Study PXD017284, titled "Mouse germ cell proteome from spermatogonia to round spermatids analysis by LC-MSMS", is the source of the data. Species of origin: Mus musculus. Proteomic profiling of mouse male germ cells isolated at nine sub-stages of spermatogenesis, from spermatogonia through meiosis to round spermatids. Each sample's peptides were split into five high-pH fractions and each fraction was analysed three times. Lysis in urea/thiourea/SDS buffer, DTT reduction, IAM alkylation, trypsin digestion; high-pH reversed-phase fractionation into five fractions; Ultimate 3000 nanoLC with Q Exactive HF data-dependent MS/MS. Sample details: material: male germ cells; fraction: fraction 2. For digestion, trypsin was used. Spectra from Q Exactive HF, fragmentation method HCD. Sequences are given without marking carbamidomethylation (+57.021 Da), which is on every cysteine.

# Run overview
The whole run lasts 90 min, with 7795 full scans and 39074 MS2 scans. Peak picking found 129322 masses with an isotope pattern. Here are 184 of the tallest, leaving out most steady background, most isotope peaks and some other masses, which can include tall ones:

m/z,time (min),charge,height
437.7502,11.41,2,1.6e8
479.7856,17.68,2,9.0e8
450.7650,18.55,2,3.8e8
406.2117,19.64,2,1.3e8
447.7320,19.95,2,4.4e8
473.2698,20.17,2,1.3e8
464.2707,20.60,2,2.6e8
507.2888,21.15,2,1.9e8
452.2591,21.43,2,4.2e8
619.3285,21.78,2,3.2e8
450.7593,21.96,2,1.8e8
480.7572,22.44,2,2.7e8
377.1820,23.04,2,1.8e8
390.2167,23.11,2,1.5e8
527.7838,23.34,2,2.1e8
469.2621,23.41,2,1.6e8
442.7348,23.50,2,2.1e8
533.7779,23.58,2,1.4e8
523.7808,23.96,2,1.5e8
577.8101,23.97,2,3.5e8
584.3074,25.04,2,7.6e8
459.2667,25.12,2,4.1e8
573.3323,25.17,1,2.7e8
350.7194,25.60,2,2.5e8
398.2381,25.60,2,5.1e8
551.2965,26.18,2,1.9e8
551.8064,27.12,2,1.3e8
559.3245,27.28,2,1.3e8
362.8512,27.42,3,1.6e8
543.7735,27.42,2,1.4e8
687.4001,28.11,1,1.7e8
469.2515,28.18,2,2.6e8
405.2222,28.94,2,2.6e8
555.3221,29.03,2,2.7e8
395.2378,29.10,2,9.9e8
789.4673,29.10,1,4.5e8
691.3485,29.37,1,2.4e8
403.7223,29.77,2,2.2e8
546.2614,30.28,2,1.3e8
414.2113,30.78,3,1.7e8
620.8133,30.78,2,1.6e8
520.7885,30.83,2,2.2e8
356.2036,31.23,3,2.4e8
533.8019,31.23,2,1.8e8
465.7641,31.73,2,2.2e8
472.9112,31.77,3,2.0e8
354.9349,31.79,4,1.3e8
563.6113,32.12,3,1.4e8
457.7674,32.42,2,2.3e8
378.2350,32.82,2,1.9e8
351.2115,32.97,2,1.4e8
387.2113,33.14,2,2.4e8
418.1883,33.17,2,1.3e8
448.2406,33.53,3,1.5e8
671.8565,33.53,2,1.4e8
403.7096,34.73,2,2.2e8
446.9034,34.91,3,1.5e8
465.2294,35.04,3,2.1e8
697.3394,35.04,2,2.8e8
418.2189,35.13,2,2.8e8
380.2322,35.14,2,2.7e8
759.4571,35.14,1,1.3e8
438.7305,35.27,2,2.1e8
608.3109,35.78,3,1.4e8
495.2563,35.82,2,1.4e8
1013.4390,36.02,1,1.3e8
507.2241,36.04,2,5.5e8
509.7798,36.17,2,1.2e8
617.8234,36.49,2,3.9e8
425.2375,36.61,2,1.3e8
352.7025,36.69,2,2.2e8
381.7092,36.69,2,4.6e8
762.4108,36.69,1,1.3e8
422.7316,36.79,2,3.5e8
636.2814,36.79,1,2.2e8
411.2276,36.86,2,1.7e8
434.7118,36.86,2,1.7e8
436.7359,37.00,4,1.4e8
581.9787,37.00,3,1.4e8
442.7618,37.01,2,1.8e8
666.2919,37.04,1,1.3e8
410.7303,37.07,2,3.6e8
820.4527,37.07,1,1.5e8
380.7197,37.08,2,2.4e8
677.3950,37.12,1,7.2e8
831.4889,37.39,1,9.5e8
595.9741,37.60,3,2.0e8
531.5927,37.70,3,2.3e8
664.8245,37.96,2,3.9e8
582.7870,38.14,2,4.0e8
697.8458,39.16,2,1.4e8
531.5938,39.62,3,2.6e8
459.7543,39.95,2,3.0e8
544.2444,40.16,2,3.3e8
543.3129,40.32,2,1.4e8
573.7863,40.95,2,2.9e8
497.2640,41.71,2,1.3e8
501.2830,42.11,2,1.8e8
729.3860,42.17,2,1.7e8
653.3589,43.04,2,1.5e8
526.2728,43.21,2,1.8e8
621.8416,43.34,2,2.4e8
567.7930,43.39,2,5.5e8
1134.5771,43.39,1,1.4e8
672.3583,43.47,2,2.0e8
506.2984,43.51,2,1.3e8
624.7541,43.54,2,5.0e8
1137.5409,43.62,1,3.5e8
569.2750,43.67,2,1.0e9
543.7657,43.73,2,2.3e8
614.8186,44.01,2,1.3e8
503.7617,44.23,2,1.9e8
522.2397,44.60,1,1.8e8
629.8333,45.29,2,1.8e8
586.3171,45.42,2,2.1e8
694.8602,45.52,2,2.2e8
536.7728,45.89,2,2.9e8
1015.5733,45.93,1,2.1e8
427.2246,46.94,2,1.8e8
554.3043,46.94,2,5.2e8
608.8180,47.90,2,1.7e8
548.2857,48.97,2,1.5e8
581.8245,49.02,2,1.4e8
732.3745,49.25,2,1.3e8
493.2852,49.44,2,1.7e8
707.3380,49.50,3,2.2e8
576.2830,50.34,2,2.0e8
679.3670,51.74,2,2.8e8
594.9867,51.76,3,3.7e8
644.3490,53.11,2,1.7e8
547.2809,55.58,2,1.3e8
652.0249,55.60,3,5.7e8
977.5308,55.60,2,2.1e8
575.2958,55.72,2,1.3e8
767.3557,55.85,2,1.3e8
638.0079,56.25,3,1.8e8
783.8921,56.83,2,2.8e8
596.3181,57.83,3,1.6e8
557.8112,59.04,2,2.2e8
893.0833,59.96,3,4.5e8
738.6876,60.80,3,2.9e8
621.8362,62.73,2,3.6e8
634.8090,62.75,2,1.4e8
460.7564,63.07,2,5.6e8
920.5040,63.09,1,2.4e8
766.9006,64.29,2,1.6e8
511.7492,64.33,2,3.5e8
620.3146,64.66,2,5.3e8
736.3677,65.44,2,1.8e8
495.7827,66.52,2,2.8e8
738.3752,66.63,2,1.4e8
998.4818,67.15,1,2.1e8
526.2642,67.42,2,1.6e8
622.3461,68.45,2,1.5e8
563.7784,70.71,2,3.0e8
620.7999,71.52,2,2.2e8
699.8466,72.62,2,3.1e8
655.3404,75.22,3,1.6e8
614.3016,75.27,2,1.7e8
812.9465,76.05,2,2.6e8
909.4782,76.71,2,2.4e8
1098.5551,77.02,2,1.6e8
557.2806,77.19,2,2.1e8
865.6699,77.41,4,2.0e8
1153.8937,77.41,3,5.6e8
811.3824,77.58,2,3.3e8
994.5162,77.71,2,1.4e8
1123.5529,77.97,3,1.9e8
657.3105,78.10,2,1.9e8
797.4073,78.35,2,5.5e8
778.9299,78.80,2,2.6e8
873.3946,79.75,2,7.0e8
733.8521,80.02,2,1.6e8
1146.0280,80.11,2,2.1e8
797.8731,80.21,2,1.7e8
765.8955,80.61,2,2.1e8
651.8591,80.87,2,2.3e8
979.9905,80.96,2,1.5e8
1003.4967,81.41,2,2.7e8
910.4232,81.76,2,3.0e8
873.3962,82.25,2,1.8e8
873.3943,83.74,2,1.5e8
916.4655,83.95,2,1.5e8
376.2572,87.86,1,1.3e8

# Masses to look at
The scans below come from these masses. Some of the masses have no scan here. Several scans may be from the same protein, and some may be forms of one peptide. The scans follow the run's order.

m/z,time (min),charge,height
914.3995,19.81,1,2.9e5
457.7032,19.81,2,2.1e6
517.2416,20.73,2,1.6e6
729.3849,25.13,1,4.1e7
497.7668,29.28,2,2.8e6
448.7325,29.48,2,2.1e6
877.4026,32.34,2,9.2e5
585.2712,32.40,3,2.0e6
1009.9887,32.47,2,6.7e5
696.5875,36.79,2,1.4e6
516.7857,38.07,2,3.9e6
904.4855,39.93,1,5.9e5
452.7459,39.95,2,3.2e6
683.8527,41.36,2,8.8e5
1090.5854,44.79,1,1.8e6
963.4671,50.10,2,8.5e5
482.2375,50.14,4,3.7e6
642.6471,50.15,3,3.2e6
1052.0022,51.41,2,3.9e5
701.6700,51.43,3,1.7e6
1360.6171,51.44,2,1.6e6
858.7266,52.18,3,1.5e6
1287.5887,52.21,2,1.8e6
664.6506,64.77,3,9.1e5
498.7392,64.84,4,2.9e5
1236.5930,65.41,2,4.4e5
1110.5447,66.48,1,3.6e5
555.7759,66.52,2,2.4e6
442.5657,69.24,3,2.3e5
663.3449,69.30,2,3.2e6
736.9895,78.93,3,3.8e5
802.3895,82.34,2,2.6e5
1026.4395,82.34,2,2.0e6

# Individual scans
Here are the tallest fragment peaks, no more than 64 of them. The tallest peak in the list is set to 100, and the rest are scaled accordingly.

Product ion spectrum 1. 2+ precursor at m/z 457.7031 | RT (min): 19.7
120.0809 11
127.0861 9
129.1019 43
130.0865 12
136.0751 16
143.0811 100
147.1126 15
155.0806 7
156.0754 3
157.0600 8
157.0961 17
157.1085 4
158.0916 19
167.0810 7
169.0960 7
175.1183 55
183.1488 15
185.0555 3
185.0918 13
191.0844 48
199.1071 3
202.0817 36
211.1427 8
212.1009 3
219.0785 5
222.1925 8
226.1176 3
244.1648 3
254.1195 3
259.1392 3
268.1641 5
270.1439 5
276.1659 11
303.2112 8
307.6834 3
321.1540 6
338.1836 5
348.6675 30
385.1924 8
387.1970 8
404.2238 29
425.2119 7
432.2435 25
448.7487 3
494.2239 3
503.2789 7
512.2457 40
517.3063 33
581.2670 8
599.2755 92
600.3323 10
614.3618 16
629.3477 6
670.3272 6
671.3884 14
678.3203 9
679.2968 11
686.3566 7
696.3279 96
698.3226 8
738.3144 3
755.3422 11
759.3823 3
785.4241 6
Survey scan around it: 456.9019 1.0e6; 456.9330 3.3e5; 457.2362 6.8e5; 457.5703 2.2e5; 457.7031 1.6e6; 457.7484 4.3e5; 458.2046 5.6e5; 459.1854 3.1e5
Best hit: SMPSSSYR (confidence 0.99)
Assigned peaks:
  136.0751 imm Y
  157.0961 int(PS-CO)
  157.1085 y1-H2O
  158.0916 y1-NH3
  167.0810 int(PS-H2O)
  175.1183 y1
  185.0918 int(PS)
  191.0844 a2
  219.0785 b2
  321.1540 y2-NH3
  338.1836 y2
  348.6675 y6^2
  425.2119 y3
  512.2457 y4
  581.2670 y5-H2O
  599.2755 y5
  678.3203 y6-H2O
  679.2968 y6-NH3
  696.3279 y6

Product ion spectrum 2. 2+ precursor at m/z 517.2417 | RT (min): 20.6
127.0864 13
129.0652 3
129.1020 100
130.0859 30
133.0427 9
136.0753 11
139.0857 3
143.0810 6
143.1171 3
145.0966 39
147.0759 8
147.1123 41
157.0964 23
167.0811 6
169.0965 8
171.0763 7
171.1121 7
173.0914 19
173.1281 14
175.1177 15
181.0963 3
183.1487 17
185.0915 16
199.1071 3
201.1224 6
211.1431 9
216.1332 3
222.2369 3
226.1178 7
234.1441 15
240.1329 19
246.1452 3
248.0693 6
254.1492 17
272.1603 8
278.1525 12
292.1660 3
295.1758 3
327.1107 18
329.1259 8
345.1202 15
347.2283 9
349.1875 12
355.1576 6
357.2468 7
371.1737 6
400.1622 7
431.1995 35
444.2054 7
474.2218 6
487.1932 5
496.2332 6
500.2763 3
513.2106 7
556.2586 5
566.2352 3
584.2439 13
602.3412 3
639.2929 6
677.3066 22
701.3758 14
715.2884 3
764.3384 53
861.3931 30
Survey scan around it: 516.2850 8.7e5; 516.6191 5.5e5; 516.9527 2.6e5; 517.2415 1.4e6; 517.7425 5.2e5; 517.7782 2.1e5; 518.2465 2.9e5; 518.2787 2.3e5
Best hit: ATPSCPAAMK (confidence 0.99)
Assigned peaks:
  129.1020 y1-H2O
  130.0859 y1-NH3
  133.0427 imm C(cam)
  145.0966 a2
  147.1123 y1
  173.0914 b2
  240.1329 int(PAA)
  278.1525 y2
  327.1107 int(PSC-H2O)
  329.1259 int(CPA)
  345.1202 int(PSC)
  349.1875 y3
  371.1737 int(PAAM)
  400.1622 int(CPAA)
  431.1995 y8^2
  513.2106 int(PSCPA)
  584.2439 int(PSCPAA)
  677.3066 y6
  764.3384 y7
  861.3931 y8

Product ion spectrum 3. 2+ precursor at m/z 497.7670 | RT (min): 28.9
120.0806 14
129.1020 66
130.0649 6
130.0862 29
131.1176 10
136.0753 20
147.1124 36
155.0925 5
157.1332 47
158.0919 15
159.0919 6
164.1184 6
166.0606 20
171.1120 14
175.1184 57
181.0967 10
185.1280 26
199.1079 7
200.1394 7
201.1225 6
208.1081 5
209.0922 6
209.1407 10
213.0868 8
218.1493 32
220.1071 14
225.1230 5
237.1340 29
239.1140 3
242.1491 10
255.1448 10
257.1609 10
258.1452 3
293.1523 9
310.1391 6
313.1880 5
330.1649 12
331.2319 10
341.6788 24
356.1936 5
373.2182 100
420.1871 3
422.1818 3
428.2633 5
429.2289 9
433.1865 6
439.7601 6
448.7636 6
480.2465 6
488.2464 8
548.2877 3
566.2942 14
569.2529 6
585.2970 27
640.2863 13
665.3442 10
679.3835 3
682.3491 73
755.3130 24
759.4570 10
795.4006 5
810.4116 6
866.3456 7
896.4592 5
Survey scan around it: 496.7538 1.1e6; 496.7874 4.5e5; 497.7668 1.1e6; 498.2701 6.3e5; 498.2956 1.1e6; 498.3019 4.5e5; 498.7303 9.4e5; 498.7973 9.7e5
Best hit: ALQPPDPTR (confidence 0.99)
Assigned peaks:
  157.1332 a2
  158.0919 y1-NH3
  171.1120 int(PT-CO)
  175.1184 y1
  181.0967 int(PT-H2O)
  185.1280 b2
  199.1079 int(PT)
  213.0868 int(PD)
  242.1491 int(LQ)
  293.1523 y5^2
  310.1391 int(PPD)
  313.1880 b3
  341.6788 y6^2
  356.1936 y3-NH3
  373.2182 y3
  488.2464 y4
  585.2970 y5
  682.3491 y6
  810.4116 y7

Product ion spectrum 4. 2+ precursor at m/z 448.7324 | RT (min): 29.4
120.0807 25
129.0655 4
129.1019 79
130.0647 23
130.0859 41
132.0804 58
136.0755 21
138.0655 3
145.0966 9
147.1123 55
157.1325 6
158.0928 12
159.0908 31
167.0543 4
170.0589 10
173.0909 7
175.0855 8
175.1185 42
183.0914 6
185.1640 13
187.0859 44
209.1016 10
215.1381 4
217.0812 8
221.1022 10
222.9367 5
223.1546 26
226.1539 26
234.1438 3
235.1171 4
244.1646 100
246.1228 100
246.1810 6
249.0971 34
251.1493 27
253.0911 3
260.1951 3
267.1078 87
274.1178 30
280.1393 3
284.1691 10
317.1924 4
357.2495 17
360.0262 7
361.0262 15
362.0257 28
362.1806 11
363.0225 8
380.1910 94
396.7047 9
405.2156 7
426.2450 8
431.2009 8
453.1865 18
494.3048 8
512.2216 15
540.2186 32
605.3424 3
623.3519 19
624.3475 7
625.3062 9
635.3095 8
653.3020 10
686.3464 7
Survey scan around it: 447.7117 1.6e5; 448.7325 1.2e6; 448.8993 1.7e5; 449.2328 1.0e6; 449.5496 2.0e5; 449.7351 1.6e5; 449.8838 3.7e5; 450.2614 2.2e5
Best hit: SWEHIPK (confidence 0.99)
Assigned peaks:
  129.1019 y1-H2O
  130.0859 y1-NH3
  147.1123 y1
  159.0908 imm W
  226.1539 y2-H2O
  244.1646 y2
  246.1228 a2
  274.1178 b2
  357.2495 y3
  362.1806 int(EHI-H2O)
  380.1910 int(EHI)
  396.7047 y6-NH3^2
  405.2156 y6^2
  453.1865 int(WEH)
  494.3048 y4
  512.2216 a4
  540.2186 b4
  605.3424 y5-H2O
  623.3519 y5
  625.3062 a5
  653.3020 b5

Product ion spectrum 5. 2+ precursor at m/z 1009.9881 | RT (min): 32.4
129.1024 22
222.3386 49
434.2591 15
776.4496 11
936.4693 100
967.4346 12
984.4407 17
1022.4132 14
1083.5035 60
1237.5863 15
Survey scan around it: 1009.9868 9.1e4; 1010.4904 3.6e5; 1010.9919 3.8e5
Best hit: ASTSLANHSDVPNQYSTVK (confidence 0.60); or something else (confidence 0.40)
Assigned peaks:
  129.1024 y1-H2O
  434.2591 y4
  936.4693 y8
  984.4407 b10
  1083.5035 b11
  1237.5863 y11

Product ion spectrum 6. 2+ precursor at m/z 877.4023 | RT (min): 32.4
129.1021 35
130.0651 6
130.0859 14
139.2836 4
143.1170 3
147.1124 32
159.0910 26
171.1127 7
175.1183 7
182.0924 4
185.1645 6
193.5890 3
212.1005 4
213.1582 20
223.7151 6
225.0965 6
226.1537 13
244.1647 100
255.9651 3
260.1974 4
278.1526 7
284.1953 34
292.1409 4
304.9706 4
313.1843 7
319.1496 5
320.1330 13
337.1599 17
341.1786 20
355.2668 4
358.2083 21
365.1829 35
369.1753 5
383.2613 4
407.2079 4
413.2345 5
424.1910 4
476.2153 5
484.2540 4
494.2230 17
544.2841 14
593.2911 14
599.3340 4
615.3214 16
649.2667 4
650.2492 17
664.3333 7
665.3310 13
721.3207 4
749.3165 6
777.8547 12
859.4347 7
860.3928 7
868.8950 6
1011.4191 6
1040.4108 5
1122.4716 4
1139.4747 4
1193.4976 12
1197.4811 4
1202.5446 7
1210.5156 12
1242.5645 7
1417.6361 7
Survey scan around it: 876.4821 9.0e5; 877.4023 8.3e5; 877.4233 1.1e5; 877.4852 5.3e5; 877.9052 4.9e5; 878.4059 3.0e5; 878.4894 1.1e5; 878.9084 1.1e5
Best hit: QAHSQDVNCVAWNPK (confidence 0.99)
Assigned peaks:
  129.1021 y1-H2O
  130.0859 y1-NH3
  143.1170 int(VA-CO)
  147.1124 y1
  159.0910 imm W
  171.1127 int(VA)
  182.0924 b2-H2O
  212.1005 int(NP)
  225.0965 int(HS)
  226.1537 y2-H2O
  244.1647 y2
  319.1496 b3-H2O
  320.1330 b3-NH3
  337.1599 b3
  341.1786 y3-NH3
  358.2083 y3
  424.1910 b4
  544.2841 y4
  615.3214 y5
  649.2667 b6-H2O
  650.2492 b6-NH3
  749.3165 b7-NH3
  777.8547 y13^2
  868.8950 parent-NH3^2
  1040.4108 b9
  1122.4716 b10-NH3
  1139.4747 b10
  1193.4976 b11-NH3
  1202.5446 y10
  1210.5156 b11
  1417.6361 y12

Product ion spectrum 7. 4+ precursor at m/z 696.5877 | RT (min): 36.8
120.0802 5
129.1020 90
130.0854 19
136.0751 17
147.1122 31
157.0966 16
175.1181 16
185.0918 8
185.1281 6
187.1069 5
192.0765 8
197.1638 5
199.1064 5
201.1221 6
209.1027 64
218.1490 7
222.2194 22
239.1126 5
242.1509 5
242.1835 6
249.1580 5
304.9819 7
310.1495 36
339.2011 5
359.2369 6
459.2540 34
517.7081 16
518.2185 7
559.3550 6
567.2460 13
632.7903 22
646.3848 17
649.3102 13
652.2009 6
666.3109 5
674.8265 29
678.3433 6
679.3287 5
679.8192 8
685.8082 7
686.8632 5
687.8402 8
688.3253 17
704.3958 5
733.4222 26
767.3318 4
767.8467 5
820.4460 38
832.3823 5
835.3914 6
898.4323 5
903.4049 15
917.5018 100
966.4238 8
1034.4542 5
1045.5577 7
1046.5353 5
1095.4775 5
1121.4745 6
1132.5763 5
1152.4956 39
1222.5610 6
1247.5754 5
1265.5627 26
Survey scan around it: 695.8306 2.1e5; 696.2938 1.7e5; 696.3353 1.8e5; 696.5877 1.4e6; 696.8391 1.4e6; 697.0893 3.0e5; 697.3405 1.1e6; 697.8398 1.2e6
Best hit: AHTPEHFSGKEDGASVSGAPSSSSLLAR as its M+1 isotope (confidence 0.90)
Assigned peaks:
  120.0802 imm F
  175.1181 y1
  209.1027 b2
  310.1495 b3
  359.2369 y3
  459.2540 y9^2
  559.3550 y5
  646.3848 y6
  733.4222 y7
  767.3318 b15-H2O^2
  820.4460 y8
  917.5018 y9
  1045.5577 y11

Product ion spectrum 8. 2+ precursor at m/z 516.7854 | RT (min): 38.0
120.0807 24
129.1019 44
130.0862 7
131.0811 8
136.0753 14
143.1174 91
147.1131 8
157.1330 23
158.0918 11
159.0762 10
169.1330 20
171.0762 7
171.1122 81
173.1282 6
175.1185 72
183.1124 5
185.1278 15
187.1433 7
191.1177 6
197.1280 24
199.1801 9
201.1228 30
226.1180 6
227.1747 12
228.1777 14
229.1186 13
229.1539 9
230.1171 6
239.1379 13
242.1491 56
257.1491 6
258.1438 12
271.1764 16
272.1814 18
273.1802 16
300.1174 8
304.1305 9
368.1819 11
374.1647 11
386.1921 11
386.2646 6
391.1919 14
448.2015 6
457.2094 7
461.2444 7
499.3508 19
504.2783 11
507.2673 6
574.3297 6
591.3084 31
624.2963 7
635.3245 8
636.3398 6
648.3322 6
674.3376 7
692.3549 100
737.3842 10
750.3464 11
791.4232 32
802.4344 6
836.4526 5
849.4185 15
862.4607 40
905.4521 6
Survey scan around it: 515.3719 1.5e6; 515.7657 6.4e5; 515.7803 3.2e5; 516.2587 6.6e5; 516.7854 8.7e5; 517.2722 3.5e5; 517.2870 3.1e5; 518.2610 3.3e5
Best hit: GLAVTSISER (confidence 0.99)
Assigned peaks:
  143.1174 a2
  158.0918 y1-NH3
  171.1122 b2
  173.1282 int(VT-CO)
  175.1185 y1
  183.1124 int(VT-H2O)
  201.1228 int(VT)
  242.1491 b3
  374.1647 y3-NH3
  391.1919 y3
  504.2783 y4
  591.3084 y5
  692.3549 y6
  791.4232 y7
  862.4607 y8
Probably co-isolated: AIVDQFGQR/2 at m/z 517.27, with b2 185.1278, y4 507.2673, y5 635.3245, y6 750.3464, y7 849.4185

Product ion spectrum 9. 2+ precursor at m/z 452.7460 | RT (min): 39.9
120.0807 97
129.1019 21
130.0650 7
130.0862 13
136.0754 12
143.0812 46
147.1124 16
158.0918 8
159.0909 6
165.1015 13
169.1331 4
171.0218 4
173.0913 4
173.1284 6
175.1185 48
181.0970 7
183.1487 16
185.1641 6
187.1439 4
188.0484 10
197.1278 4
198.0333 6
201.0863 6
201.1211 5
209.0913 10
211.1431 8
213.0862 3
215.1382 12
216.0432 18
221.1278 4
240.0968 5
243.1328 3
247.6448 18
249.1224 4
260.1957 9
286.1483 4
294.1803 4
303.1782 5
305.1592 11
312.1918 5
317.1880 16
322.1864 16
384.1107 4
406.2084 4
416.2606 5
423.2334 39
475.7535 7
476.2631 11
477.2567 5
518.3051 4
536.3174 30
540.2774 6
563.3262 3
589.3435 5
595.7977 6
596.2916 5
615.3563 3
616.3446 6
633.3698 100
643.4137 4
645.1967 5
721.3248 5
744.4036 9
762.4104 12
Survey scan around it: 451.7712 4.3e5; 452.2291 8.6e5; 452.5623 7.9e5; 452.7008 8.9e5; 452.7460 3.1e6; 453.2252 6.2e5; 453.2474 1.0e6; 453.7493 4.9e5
Best hit: AAEPLTFR (confidence 0.99)
Assigned peaks:
  120.0807 imm F
  143.0812 b2
  158.0918 y1-NH3
  173.0913 int(AE-CO)
  175.1185 y1
  183.1487 int(PL-CO)
  187.1439 int(LT-CO)
  197.1278 int(LT-H2O)
  201.0863 int(AE)
  211.1431 int(PL)
  215.1382 int(LT)
  221.1278 int(TF-CO)
  249.1224 int(TF)
  294.1803 int(PLT-H2O)
  305.1592 y2-NH3
  312.1918 int(PLT)
  317.1880 y5^2
  322.1864 y2
  406.2084 y3-NH3
  423.2334 y3
  518.3051 y4-H2O
  536.3174 y4
  615.3563 y5-H2O
  616.3446 y5-NH3
  633.3698 y5
  744.4036 y6-H2O
  762.4104 y6

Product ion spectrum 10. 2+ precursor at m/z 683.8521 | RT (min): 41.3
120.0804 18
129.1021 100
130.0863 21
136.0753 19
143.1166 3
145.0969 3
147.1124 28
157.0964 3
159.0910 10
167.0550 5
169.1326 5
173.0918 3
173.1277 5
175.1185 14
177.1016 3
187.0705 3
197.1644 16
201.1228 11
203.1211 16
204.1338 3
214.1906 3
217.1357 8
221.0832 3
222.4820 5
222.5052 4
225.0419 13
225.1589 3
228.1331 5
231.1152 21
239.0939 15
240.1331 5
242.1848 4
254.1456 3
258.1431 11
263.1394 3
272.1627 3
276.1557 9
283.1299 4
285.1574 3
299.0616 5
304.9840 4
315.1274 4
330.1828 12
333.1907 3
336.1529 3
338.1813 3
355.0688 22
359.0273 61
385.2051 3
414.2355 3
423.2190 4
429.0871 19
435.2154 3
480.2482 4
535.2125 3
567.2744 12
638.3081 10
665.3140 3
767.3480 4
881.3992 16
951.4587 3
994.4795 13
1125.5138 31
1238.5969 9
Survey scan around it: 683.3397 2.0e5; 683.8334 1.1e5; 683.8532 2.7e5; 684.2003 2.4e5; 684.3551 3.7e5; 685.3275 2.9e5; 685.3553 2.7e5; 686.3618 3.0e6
Best hit: KIMLNEASGFEK (confidence 0.99)
Assigned peaks:
  120.0804 imm F
  129.1021 y1-H2O
  130.0863 y1-NH3
  147.1124 y1
  214.1906 a2
  225.1589 b2-NH3
  242.1848 b2
  258.1431 y2-H2O
  276.1557 y2
  315.1274 int(NEA)
  423.2190 y3
  480.2482 y4
  567.2744 y5
  638.3081 y6
  767.3480 y7
  881.3992 y8
  994.4795 y9
  1125.5138 y10
  1238.5969 y11

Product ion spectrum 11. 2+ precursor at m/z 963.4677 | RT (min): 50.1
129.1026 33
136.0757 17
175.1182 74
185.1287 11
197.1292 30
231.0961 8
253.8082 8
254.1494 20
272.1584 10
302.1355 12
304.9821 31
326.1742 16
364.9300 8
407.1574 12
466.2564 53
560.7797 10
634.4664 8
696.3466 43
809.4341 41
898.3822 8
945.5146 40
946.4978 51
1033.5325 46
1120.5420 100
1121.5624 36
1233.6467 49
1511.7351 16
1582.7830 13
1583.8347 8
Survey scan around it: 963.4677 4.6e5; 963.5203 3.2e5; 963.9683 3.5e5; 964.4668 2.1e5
Best hit: LTEADYLSSHLTEGPHR (confidence 0.99)
Assigned peaks:
  136.0757 imm Y
  175.1182 y1
  197.1292 b2-H2O
  302.1355 int(TEA)
  326.1742 b3-H2O
  466.2564 y4
  560.7797 y10^2
  696.3466 y6
  809.4341 y7
  946.4978 y8
  1033.5325 y9
  1120.5420 y10
  1233.6467 y11
  1511.7351 y13
  1582.7830 y14

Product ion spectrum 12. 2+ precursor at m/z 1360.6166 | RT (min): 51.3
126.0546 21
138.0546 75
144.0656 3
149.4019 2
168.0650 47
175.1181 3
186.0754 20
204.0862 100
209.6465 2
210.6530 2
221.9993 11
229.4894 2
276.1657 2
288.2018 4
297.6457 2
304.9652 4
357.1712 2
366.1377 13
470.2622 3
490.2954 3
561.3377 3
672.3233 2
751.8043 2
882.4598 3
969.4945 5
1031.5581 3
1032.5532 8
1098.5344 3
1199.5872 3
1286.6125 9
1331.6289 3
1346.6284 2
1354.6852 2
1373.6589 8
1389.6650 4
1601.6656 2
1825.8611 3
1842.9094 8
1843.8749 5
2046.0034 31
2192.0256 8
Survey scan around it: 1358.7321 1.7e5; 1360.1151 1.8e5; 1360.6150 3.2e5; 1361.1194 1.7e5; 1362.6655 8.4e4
Best hit: LEN[Glycan:HexNAc2Hex2Fuc1]LSSTESGYTATLTR as its M+1 isotope (confidence 0.90)
Assigned peaks:
  138.0546 oxonium HexNAc fragment
  144.0656 oxonium HexNAc fragment
  168.0650 oxonium HexNAc-2H2O
  175.1181 y1
  186.0754 oxonium HexNAc-H2O
  204.0862 oxonium HexNAc
  276.1657 y2
  357.1712 b3
  366.1377 oxonium HexHexNAc
  470.2622 b4
  490.2954 y4
  561.3377 y5
  882.4598 y8
  969.4945 y9
  1098.5344 y10
  1199.5872 y11
  1286.6125 y12
  1373.6589 y13
  1842.9094 Y0
  2046.0034 Y1
  2192.0256 Y1+Fuc

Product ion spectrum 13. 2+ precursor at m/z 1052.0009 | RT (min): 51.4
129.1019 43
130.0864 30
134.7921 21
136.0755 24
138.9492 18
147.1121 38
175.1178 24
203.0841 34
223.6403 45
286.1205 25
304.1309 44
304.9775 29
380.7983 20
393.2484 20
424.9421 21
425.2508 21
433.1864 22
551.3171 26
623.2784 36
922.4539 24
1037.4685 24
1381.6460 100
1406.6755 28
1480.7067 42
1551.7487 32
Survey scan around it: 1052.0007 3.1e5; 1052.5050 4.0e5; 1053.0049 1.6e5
Best hit: AMTFTAVSEKDNQEGTFVK (confidence 0.99)
Assigned peaks:
  129.1019 y1-H2O
  130.0864 y1-NH3
  147.1121 y1
  203.0841 b2
  286.1205 b3-H2O
  304.1309 b3
  393.2484 y3
  433.1864 b4-H2O
  551.3171 y5
  623.2784 b6
  922.4539 y8
  1037.4685 y9
  1381.6460 y12
  1480.7067 y13
  1551.7487 y14

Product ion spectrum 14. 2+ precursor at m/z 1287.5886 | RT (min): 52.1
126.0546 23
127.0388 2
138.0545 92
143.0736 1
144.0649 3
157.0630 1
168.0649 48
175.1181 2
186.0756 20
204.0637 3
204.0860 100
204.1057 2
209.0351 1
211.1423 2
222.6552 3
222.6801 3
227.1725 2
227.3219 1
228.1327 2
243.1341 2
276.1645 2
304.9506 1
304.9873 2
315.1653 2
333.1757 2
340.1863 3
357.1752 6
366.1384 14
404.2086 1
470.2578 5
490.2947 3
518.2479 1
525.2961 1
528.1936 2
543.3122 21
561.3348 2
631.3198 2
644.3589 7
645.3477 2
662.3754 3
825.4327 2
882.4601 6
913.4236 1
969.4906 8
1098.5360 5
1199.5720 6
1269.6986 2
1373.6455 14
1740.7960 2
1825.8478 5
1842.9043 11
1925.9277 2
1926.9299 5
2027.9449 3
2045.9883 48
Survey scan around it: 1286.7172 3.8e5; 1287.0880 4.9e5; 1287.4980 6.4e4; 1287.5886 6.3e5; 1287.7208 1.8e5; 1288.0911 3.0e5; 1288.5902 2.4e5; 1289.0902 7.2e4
Best hit: LEN[Glycan:HexNAc2Hex2]LSSTESGYTATLTR as its M+1 isotope (confidence 0.90)
Assigned peaks:
  138.0545 oxonium HexNAc fragment
  144.0649 oxonium HexNAc fragment
  168.0649 oxonium HexNAc-2H2O
  175.1181 y1
  186.0756 oxonium HexNAc-H2O
  204.0860 oxonium HexNAc
  228.1327 int(NL)
  243.1341 b2
  276.1645 y2
  315.1653 int(NLS)
  357.1752 b3
  366.1384 oxonium HexHexNAc
  470.2578 b4
  490.2947 y4
  528.1936 oxonium Hex2HexNAc
  561.3348 y5
  645.3477 y6-NH3
  662.3754 y6
  825.4327 y7
  882.4601 y8
  969.4906 y9
  1098.5360 y10
  1199.5720 y11
  1373.6455 y13
  1842.9043 Y0
  2045.9883 Y1

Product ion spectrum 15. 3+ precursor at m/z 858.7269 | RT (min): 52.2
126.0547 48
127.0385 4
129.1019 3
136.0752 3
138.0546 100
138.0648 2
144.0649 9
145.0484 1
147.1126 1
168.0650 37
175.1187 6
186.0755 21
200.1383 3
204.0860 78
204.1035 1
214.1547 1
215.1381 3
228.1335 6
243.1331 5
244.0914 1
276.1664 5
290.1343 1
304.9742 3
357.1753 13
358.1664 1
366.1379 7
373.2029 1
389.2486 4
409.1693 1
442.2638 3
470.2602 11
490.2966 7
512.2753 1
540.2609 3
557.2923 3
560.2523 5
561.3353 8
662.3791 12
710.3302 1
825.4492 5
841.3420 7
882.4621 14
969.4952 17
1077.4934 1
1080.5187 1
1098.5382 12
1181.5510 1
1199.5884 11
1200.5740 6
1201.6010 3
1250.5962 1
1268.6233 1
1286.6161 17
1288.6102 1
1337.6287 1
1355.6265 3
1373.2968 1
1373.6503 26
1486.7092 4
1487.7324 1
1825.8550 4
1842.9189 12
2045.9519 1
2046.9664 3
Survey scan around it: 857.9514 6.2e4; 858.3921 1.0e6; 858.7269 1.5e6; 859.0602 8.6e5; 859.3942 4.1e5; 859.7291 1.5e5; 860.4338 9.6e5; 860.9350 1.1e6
Best hit: no confident match

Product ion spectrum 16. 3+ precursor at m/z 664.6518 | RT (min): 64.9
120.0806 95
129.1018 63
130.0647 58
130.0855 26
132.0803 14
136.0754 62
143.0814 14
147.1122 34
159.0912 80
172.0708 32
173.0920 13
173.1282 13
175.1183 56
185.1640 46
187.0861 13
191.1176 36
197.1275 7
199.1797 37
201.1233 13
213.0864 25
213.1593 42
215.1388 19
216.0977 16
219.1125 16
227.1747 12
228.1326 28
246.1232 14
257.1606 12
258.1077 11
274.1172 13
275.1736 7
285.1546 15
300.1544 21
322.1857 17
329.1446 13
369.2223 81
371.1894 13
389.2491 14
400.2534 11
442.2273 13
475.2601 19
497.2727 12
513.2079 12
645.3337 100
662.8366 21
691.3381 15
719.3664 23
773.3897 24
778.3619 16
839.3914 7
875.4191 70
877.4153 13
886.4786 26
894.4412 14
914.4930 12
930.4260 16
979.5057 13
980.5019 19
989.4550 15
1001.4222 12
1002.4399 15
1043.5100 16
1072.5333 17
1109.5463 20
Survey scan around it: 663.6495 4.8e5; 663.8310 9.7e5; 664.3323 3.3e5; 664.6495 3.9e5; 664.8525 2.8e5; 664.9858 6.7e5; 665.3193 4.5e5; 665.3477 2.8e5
Best hit: VIIYDPDWNPSTDTQAR as its M+1 isotope (confidence 0.90)
Assigned peaks:
  136.0754 imm Y
  159.0912 imm W
  175.1183 y1
  185.1640 a2
  213.1593 b2
  475.2601 y4
  513.2079 int(PDWN)
  691.3381 y6
  778.3619 y7
  875.4191 y8
  989.4550 y9

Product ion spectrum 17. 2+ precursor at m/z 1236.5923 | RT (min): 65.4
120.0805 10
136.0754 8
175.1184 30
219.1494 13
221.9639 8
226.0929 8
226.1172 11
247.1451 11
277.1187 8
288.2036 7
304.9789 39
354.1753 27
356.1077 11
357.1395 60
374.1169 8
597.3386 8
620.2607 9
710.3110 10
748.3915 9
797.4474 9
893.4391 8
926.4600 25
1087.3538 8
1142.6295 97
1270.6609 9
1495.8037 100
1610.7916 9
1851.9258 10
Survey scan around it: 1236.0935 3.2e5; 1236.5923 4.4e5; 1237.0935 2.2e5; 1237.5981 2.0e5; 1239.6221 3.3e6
Best hit: VFEEDPGSDPQQPTFSLTAHLR as its M+1 isotope (confidence 0.90)
Assigned peaks:
  120.0805 imm F
  175.1184 y1
  219.1494 a2
  226.1172 int(PQ)
  247.1451 b2
  277.1187 int(FE)
  288.2036 y2
  354.1753 int(PQQ)
  356.1077 int(EED-H2O)
  357.1395 int(DPGS)
  374.1169 int(EED)
  597.3386 y5
  620.2607 b5
  748.3915 y13^2
  797.4474 y7
  926.4600 y17^2
  1142.6295 y10
  1495.8037 y13
  1851.9258 y17

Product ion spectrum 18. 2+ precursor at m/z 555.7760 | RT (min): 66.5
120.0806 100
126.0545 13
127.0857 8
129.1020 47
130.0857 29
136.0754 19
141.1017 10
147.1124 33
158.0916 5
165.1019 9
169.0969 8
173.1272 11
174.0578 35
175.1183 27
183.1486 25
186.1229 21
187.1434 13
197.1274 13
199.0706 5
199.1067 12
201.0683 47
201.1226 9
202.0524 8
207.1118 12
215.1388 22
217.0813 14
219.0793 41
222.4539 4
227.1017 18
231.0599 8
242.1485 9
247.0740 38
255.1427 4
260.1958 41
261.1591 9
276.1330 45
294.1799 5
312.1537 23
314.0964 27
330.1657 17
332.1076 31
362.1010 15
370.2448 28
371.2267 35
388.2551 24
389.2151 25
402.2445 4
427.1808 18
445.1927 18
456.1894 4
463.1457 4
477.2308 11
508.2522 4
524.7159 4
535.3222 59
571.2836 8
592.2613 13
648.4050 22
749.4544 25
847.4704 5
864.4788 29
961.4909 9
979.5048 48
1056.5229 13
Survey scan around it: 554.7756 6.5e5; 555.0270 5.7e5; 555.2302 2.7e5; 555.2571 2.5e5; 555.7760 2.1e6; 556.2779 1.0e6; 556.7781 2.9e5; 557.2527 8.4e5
Best hit: MDDTLFQLK (confidence 0.99)
Assigned peaks:
  120.0806 imm F
  129.1020 y1-H2O
  130.0857 y1-NH3
  147.1124 y1
  187.1434 int(TL-CO)
  197.1274 int(TL-H2O)
  199.0706 int(DT-H2O)
  215.1388 int(TL)
  217.0813 int(DT)
  219.0793 a2
  231.0599 int(DD)
  242.1485 int(QL)
  247.0740 b2
  260.1958 y2
  261.1591 int(LF)
  276.1330 int(FQ)
  312.1537 int(DTL-H2O)
  314.0964 int(DDT-H2O)
  330.1657 int(DTL)
  332.1076 int(DDT)
  362.1010 b3
  370.2448 y3-H2O
  371.2267 y3-NH3
  388.2551 y3
  389.2151 int(LFQ)
  445.1927 int(DDTL)
  463.1457 b4
  477.2308 int(DTLF)
  535.3222 y4
  648.4050 y5
  749.4544 y6
  864.4788 y7
  961.4909 y8-H2O
  979.5048 y8

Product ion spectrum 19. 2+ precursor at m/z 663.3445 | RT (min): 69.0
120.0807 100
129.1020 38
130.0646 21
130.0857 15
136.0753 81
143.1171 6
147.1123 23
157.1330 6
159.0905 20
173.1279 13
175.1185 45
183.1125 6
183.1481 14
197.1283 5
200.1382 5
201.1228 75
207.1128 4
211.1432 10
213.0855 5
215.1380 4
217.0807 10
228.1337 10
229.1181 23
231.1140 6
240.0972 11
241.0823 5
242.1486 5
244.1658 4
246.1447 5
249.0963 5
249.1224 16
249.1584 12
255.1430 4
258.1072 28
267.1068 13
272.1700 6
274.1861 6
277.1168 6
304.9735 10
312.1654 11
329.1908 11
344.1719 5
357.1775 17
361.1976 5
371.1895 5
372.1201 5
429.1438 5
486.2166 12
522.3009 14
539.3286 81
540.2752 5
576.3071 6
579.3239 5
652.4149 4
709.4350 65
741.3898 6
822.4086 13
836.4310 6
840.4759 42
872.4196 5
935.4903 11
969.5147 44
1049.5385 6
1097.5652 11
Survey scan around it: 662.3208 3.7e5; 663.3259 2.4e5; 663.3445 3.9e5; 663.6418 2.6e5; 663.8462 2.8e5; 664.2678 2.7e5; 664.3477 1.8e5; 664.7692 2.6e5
Best hit: DLQEMGIPLGPR (confidence 0.99)
Assigned peaks:
  175.1185 y1
  183.1481 int(IP-CO)
  201.1228 a2
  211.1432 int(IP)
  229.1181 b2
  240.0972 int(QE-H2O)
  242.1486 int(LQ)
  255.1430 y2-NH3
  258.1072 int(QE)
  272.1700 y2
  312.1654 y3-NH3
  329.1908 y3
  357.1775 b3
  371.1895 int(LQE)
  486.2166 b4
  522.3009 y5-NH3
  539.3286 y5
  652.4149 y6
  709.4350 y7
  840.4759 y8
  969.5147 y9
  1097.5652 y10

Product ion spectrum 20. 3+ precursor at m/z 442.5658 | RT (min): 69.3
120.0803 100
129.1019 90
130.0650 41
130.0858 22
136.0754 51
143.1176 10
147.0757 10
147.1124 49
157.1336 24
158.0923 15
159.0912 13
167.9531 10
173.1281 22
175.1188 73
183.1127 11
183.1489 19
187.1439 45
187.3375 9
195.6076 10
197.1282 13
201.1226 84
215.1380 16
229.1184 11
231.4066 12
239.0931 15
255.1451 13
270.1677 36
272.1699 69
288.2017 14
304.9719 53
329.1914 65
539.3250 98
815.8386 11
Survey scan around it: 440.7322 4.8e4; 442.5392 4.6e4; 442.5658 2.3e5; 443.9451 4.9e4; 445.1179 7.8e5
The same neutral mass as scan 19, in a different charge state and at about the same time. Shared peaks include scan 19's b2, y1, y2, y3 and y5.
Best hit: DLQEMGIPLGPR (confidence 0.90)
Assigned peaks:
  158.0923 y1-NH3
  175.1188 y1
  201.1226 a2
  229.1184 b2
  255.1451 y2-NH3
  270.1677 y5^2
  272.1699 y2
  329.1914 y3
  539.3250 y5

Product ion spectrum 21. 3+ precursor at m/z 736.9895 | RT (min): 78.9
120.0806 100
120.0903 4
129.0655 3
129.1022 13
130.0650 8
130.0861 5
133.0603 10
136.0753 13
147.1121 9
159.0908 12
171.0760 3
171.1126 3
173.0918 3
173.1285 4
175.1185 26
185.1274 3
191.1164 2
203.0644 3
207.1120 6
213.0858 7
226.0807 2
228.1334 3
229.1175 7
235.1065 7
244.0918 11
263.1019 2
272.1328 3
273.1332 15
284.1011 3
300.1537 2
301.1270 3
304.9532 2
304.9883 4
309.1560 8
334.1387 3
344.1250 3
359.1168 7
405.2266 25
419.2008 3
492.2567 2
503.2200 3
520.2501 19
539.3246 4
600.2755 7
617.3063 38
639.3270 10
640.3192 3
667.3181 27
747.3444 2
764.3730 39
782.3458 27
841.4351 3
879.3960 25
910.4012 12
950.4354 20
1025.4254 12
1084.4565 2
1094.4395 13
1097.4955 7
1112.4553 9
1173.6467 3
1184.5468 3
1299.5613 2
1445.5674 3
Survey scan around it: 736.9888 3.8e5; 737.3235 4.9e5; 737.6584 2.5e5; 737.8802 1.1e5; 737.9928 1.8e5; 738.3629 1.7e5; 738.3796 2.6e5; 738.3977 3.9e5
Best hit: RDFTFN[Deamidated]QDSFADFPDMVR (confidence 0.99)
Assigned peaks:
  120.0806 imm F
  175.1185 y1
  203.0644 int(DS)
  207.1120 int(SF-CO)
  213.0858 int(PD)
  235.1065 int(SF)
  244.0918 int(N[Deamidated]Q)
  263.1019 int(DF)
  272.1328 b2
  300.1537 y5-H2O^2
  309.1560 y5^2
  334.1387 int(FAD)
  344.1250 int(PDM)
  359.1168 int(N[Deamidated]QD)
  405.2266 y3
  419.2008 b3
  492.2567 a4
  503.2200 b4-NH3
  520.2501 b4
  600.2755 y5-NH3
  617.3063 y5
  667.3181 b5
  747.3444 y6-NH3
  764.3730 y6
  782.3458 b6
  879.3960 y7
  910.4012 b7
  950.4354 y8
  1025.4254 b8
  1094.4395 b9-H2O
  1097.4955 y9
  1112.4553 b9
  1184.5468 y10
  1299.5613 y11

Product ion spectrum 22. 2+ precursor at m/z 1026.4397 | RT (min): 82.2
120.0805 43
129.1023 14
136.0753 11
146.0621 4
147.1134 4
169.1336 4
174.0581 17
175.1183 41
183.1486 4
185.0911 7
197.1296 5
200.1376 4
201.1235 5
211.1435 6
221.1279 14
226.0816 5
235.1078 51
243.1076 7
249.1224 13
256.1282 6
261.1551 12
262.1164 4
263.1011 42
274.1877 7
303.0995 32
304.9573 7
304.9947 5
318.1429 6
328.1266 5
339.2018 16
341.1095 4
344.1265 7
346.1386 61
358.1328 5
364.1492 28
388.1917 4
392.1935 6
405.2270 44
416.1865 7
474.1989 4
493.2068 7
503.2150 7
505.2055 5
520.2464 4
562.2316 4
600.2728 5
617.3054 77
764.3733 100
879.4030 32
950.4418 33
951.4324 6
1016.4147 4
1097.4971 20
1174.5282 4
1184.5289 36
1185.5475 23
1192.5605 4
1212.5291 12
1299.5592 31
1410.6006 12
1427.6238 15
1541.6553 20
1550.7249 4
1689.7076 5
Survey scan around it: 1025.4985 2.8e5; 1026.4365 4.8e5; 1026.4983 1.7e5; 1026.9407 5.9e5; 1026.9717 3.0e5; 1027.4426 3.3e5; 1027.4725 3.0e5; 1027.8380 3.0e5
Compared with scan 21, this peptide measures about 157.08 Da lighter. Recurring here: scan 21's y3, y5, y6, y7, y8, y9, y10 and y11.
Best hit: DFTFNQDSFADFPDMVR (confidence 0.99)
Assigned peaks:
  120.0805 imm F
  175.1183 y1
  221.1279 int(FT-CO)
  235.1078 a2
  243.1076 int(NQ)
  249.1224 int(FT)
  262.1164 int(FN)
  263.1011 b2
  274.1877 y2
  344.1265 int(PDM)
  346.1386 b3-H2O
  358.1328 int(NQD)
  364.1492 b3
  405.2270 y3
  493.2068 b4-H2O
  505.2055 int(FNQD)
  520.2464 y4
  600.2728 y5-NH3
  617.3054 y5
  764.3733 y6
  879.4030 y7
  950.4418 y8
  1097.4971 y9
  1184.5289 y10
  1299.5592 y11
  1410.6006 y12-NH3
  1427.6238 y12
  1541.6553 y13

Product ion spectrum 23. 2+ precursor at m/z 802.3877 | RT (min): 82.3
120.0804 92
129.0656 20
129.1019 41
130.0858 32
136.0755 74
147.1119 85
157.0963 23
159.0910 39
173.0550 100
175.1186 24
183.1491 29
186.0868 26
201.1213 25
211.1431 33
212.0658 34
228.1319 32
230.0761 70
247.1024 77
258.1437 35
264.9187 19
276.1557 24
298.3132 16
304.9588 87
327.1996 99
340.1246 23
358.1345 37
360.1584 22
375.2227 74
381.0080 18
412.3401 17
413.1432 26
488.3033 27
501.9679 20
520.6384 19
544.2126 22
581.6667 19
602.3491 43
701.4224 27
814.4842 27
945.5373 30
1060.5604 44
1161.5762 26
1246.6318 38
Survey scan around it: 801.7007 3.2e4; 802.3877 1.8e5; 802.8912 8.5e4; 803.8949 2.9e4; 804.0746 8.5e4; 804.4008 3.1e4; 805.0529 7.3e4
Best hit: DGGQWDMLVNIVEK (confidence 0.99)
Assigned peaks:
  129.1019 y1-H2O
  130.0858 y1-NH3
  147.1119 y1
  159.0910 imm W
  173.0550 b2
  186.0868 int(GQ)
  212.0658 b3-H2O
  228.1319 int(NI)
  230.0761 b3
  258.1437 y2-H2O
  276.1557 y2
  327.1996 int(LVN)
  340.1246 b4-H2O
  358.1345 b4
  360.1584 int(DML)
  375.2227 y3
  488.3033 y4
  544.2126 b5
  602.3491 y5
  701.4224 y6
  945.5373 y8
  1060.5604 y9
  1246.6318 y10

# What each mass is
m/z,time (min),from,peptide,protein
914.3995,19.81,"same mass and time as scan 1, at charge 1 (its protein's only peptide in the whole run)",SMPSSSYR,Ubl7 (rests on one peptide)
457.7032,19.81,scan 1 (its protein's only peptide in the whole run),SMPSSSYR,Ubl7 (rests on one peptide)
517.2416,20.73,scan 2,ATPSCPAAMK,Tmem214
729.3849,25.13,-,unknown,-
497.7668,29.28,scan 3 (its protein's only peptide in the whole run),ALQPPDPTR,Hscb (rests on one peptide)
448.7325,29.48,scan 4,SWEHIPK,Tmem214
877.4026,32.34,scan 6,QAHSQDVNCVAWNPK,Ciao1
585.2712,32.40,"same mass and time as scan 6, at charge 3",QAHSQDVNCVAWNPK,Ciao1
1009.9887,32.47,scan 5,ASTSLANHSDVPNQYSTVK (uncertain),"Bod1l, if the peptide is right"
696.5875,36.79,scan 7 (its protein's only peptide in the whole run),AHTPEHFSGKEDGASVSGAPSSSSLLAR as its M+1 isotope,Ercc6 (rests on one peptide)
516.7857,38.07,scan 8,GLAVTSISER,Bod1l
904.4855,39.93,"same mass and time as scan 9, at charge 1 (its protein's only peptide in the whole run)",AAEPLTFR,Uncharacterized protein C9orf40 homolog (Q8VCE4) (rests on one peptide)
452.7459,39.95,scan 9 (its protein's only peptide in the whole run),AAEPLTFR,Uncharacterized protein C9orf40 homolog (Q8VCE4) (rests on one peptide)
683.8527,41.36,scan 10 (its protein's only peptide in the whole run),KIMLNEASGFEK,Ercc6 (rests on one peptide)
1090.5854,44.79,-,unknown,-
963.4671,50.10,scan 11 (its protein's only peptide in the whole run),LTEADYLSSHLTEGPHR,Nudt16l1 (rests on one peptide)
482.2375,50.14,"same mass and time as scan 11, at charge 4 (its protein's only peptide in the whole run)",LTEADYLSSHLTEGPHR,Nudt16l1 (rests on one peptide)
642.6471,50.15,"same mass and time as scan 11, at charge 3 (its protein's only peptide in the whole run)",LTEADYLSSHLTEGPHR,Nudt16l1 (rests on one peptide)
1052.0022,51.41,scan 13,AMTFTAVSEKDNQEGTFVK,Blmh
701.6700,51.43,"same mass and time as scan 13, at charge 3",AMTFTAVSEKDNQEGTFVK,Blmh
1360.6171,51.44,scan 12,LEN[Glycan:HexNAc2Hex2Fuc1]LSSTESGYTATLTR as its M+1 isotope,Gaa
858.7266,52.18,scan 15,unknown,-
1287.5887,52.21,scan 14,LEN[Glycan:HexNAc2Hex2]LSSTESGYTATLTR as its M+1 isotope,Gaa
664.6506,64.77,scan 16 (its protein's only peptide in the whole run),VIIYDPDWNPSTDTQAR as its M+1 isotope,Ercc6 (rests on one peptide)
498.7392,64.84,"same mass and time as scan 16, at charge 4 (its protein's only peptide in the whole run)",VIIYDPDWNPSTDTQAR as its M+1 isotope,Ercc6 (rests on one peptide)
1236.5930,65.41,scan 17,VFEEDPGSDPQQPTFSLTAHLR as its M+1 isotope,Ciao1
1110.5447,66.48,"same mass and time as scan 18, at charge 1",MDDTLFQLK,Chmp1a
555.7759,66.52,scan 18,MDDTLFQLK,Chmp1a
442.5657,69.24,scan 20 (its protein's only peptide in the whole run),DLQEMGIPLGPR,Ddhd2 (rests on one peptide)
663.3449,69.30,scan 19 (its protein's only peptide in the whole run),DLQEMGIPLGPR,Ddhd2 (rests on one peptide)
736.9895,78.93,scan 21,RDFTFN[Deamidated]QDSFADFPDMVR,Gaa
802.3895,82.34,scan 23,DGGQWDMLVNIVEK,Blmh
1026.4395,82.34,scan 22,DFTFNQDSFADFPDMVR,Gaa

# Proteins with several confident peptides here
- Scans 2 and 4: 2 peptides of Transmembrane protein 214 (Tmem214, Q8BM55). These scans cover residues 373-382 and 424-430 of its 687 residues.
- Scans 6 and 17: 2 peptides of Probable cytosolic iron-sulfur protein assembly protein CIAO1 (Ciao1, Q99KN2). These scans cover residues 278-314 of its 339 residues.
- Scans 7, 10 and 16: 3 peptides of DNA excision repair protein ERCC-6 (Ercc6, F8VPZ5). These scans cover residues 263-274, 925-941 and 1352-1379 of its 1481 residues.
- Scans 12, 14, 21 and 22: 3 peptides of Lysosomal alpha-glucosidase (Gaa, P70699). These scans cover residues 138-154 and 412-429 of its 953 residues.
- Scans 13 and 23: 2 peptides of Bleomycin hydrolase (Blmh, Q8R016). These scans cover residues 143-156 and 373-391 of its 455 residues.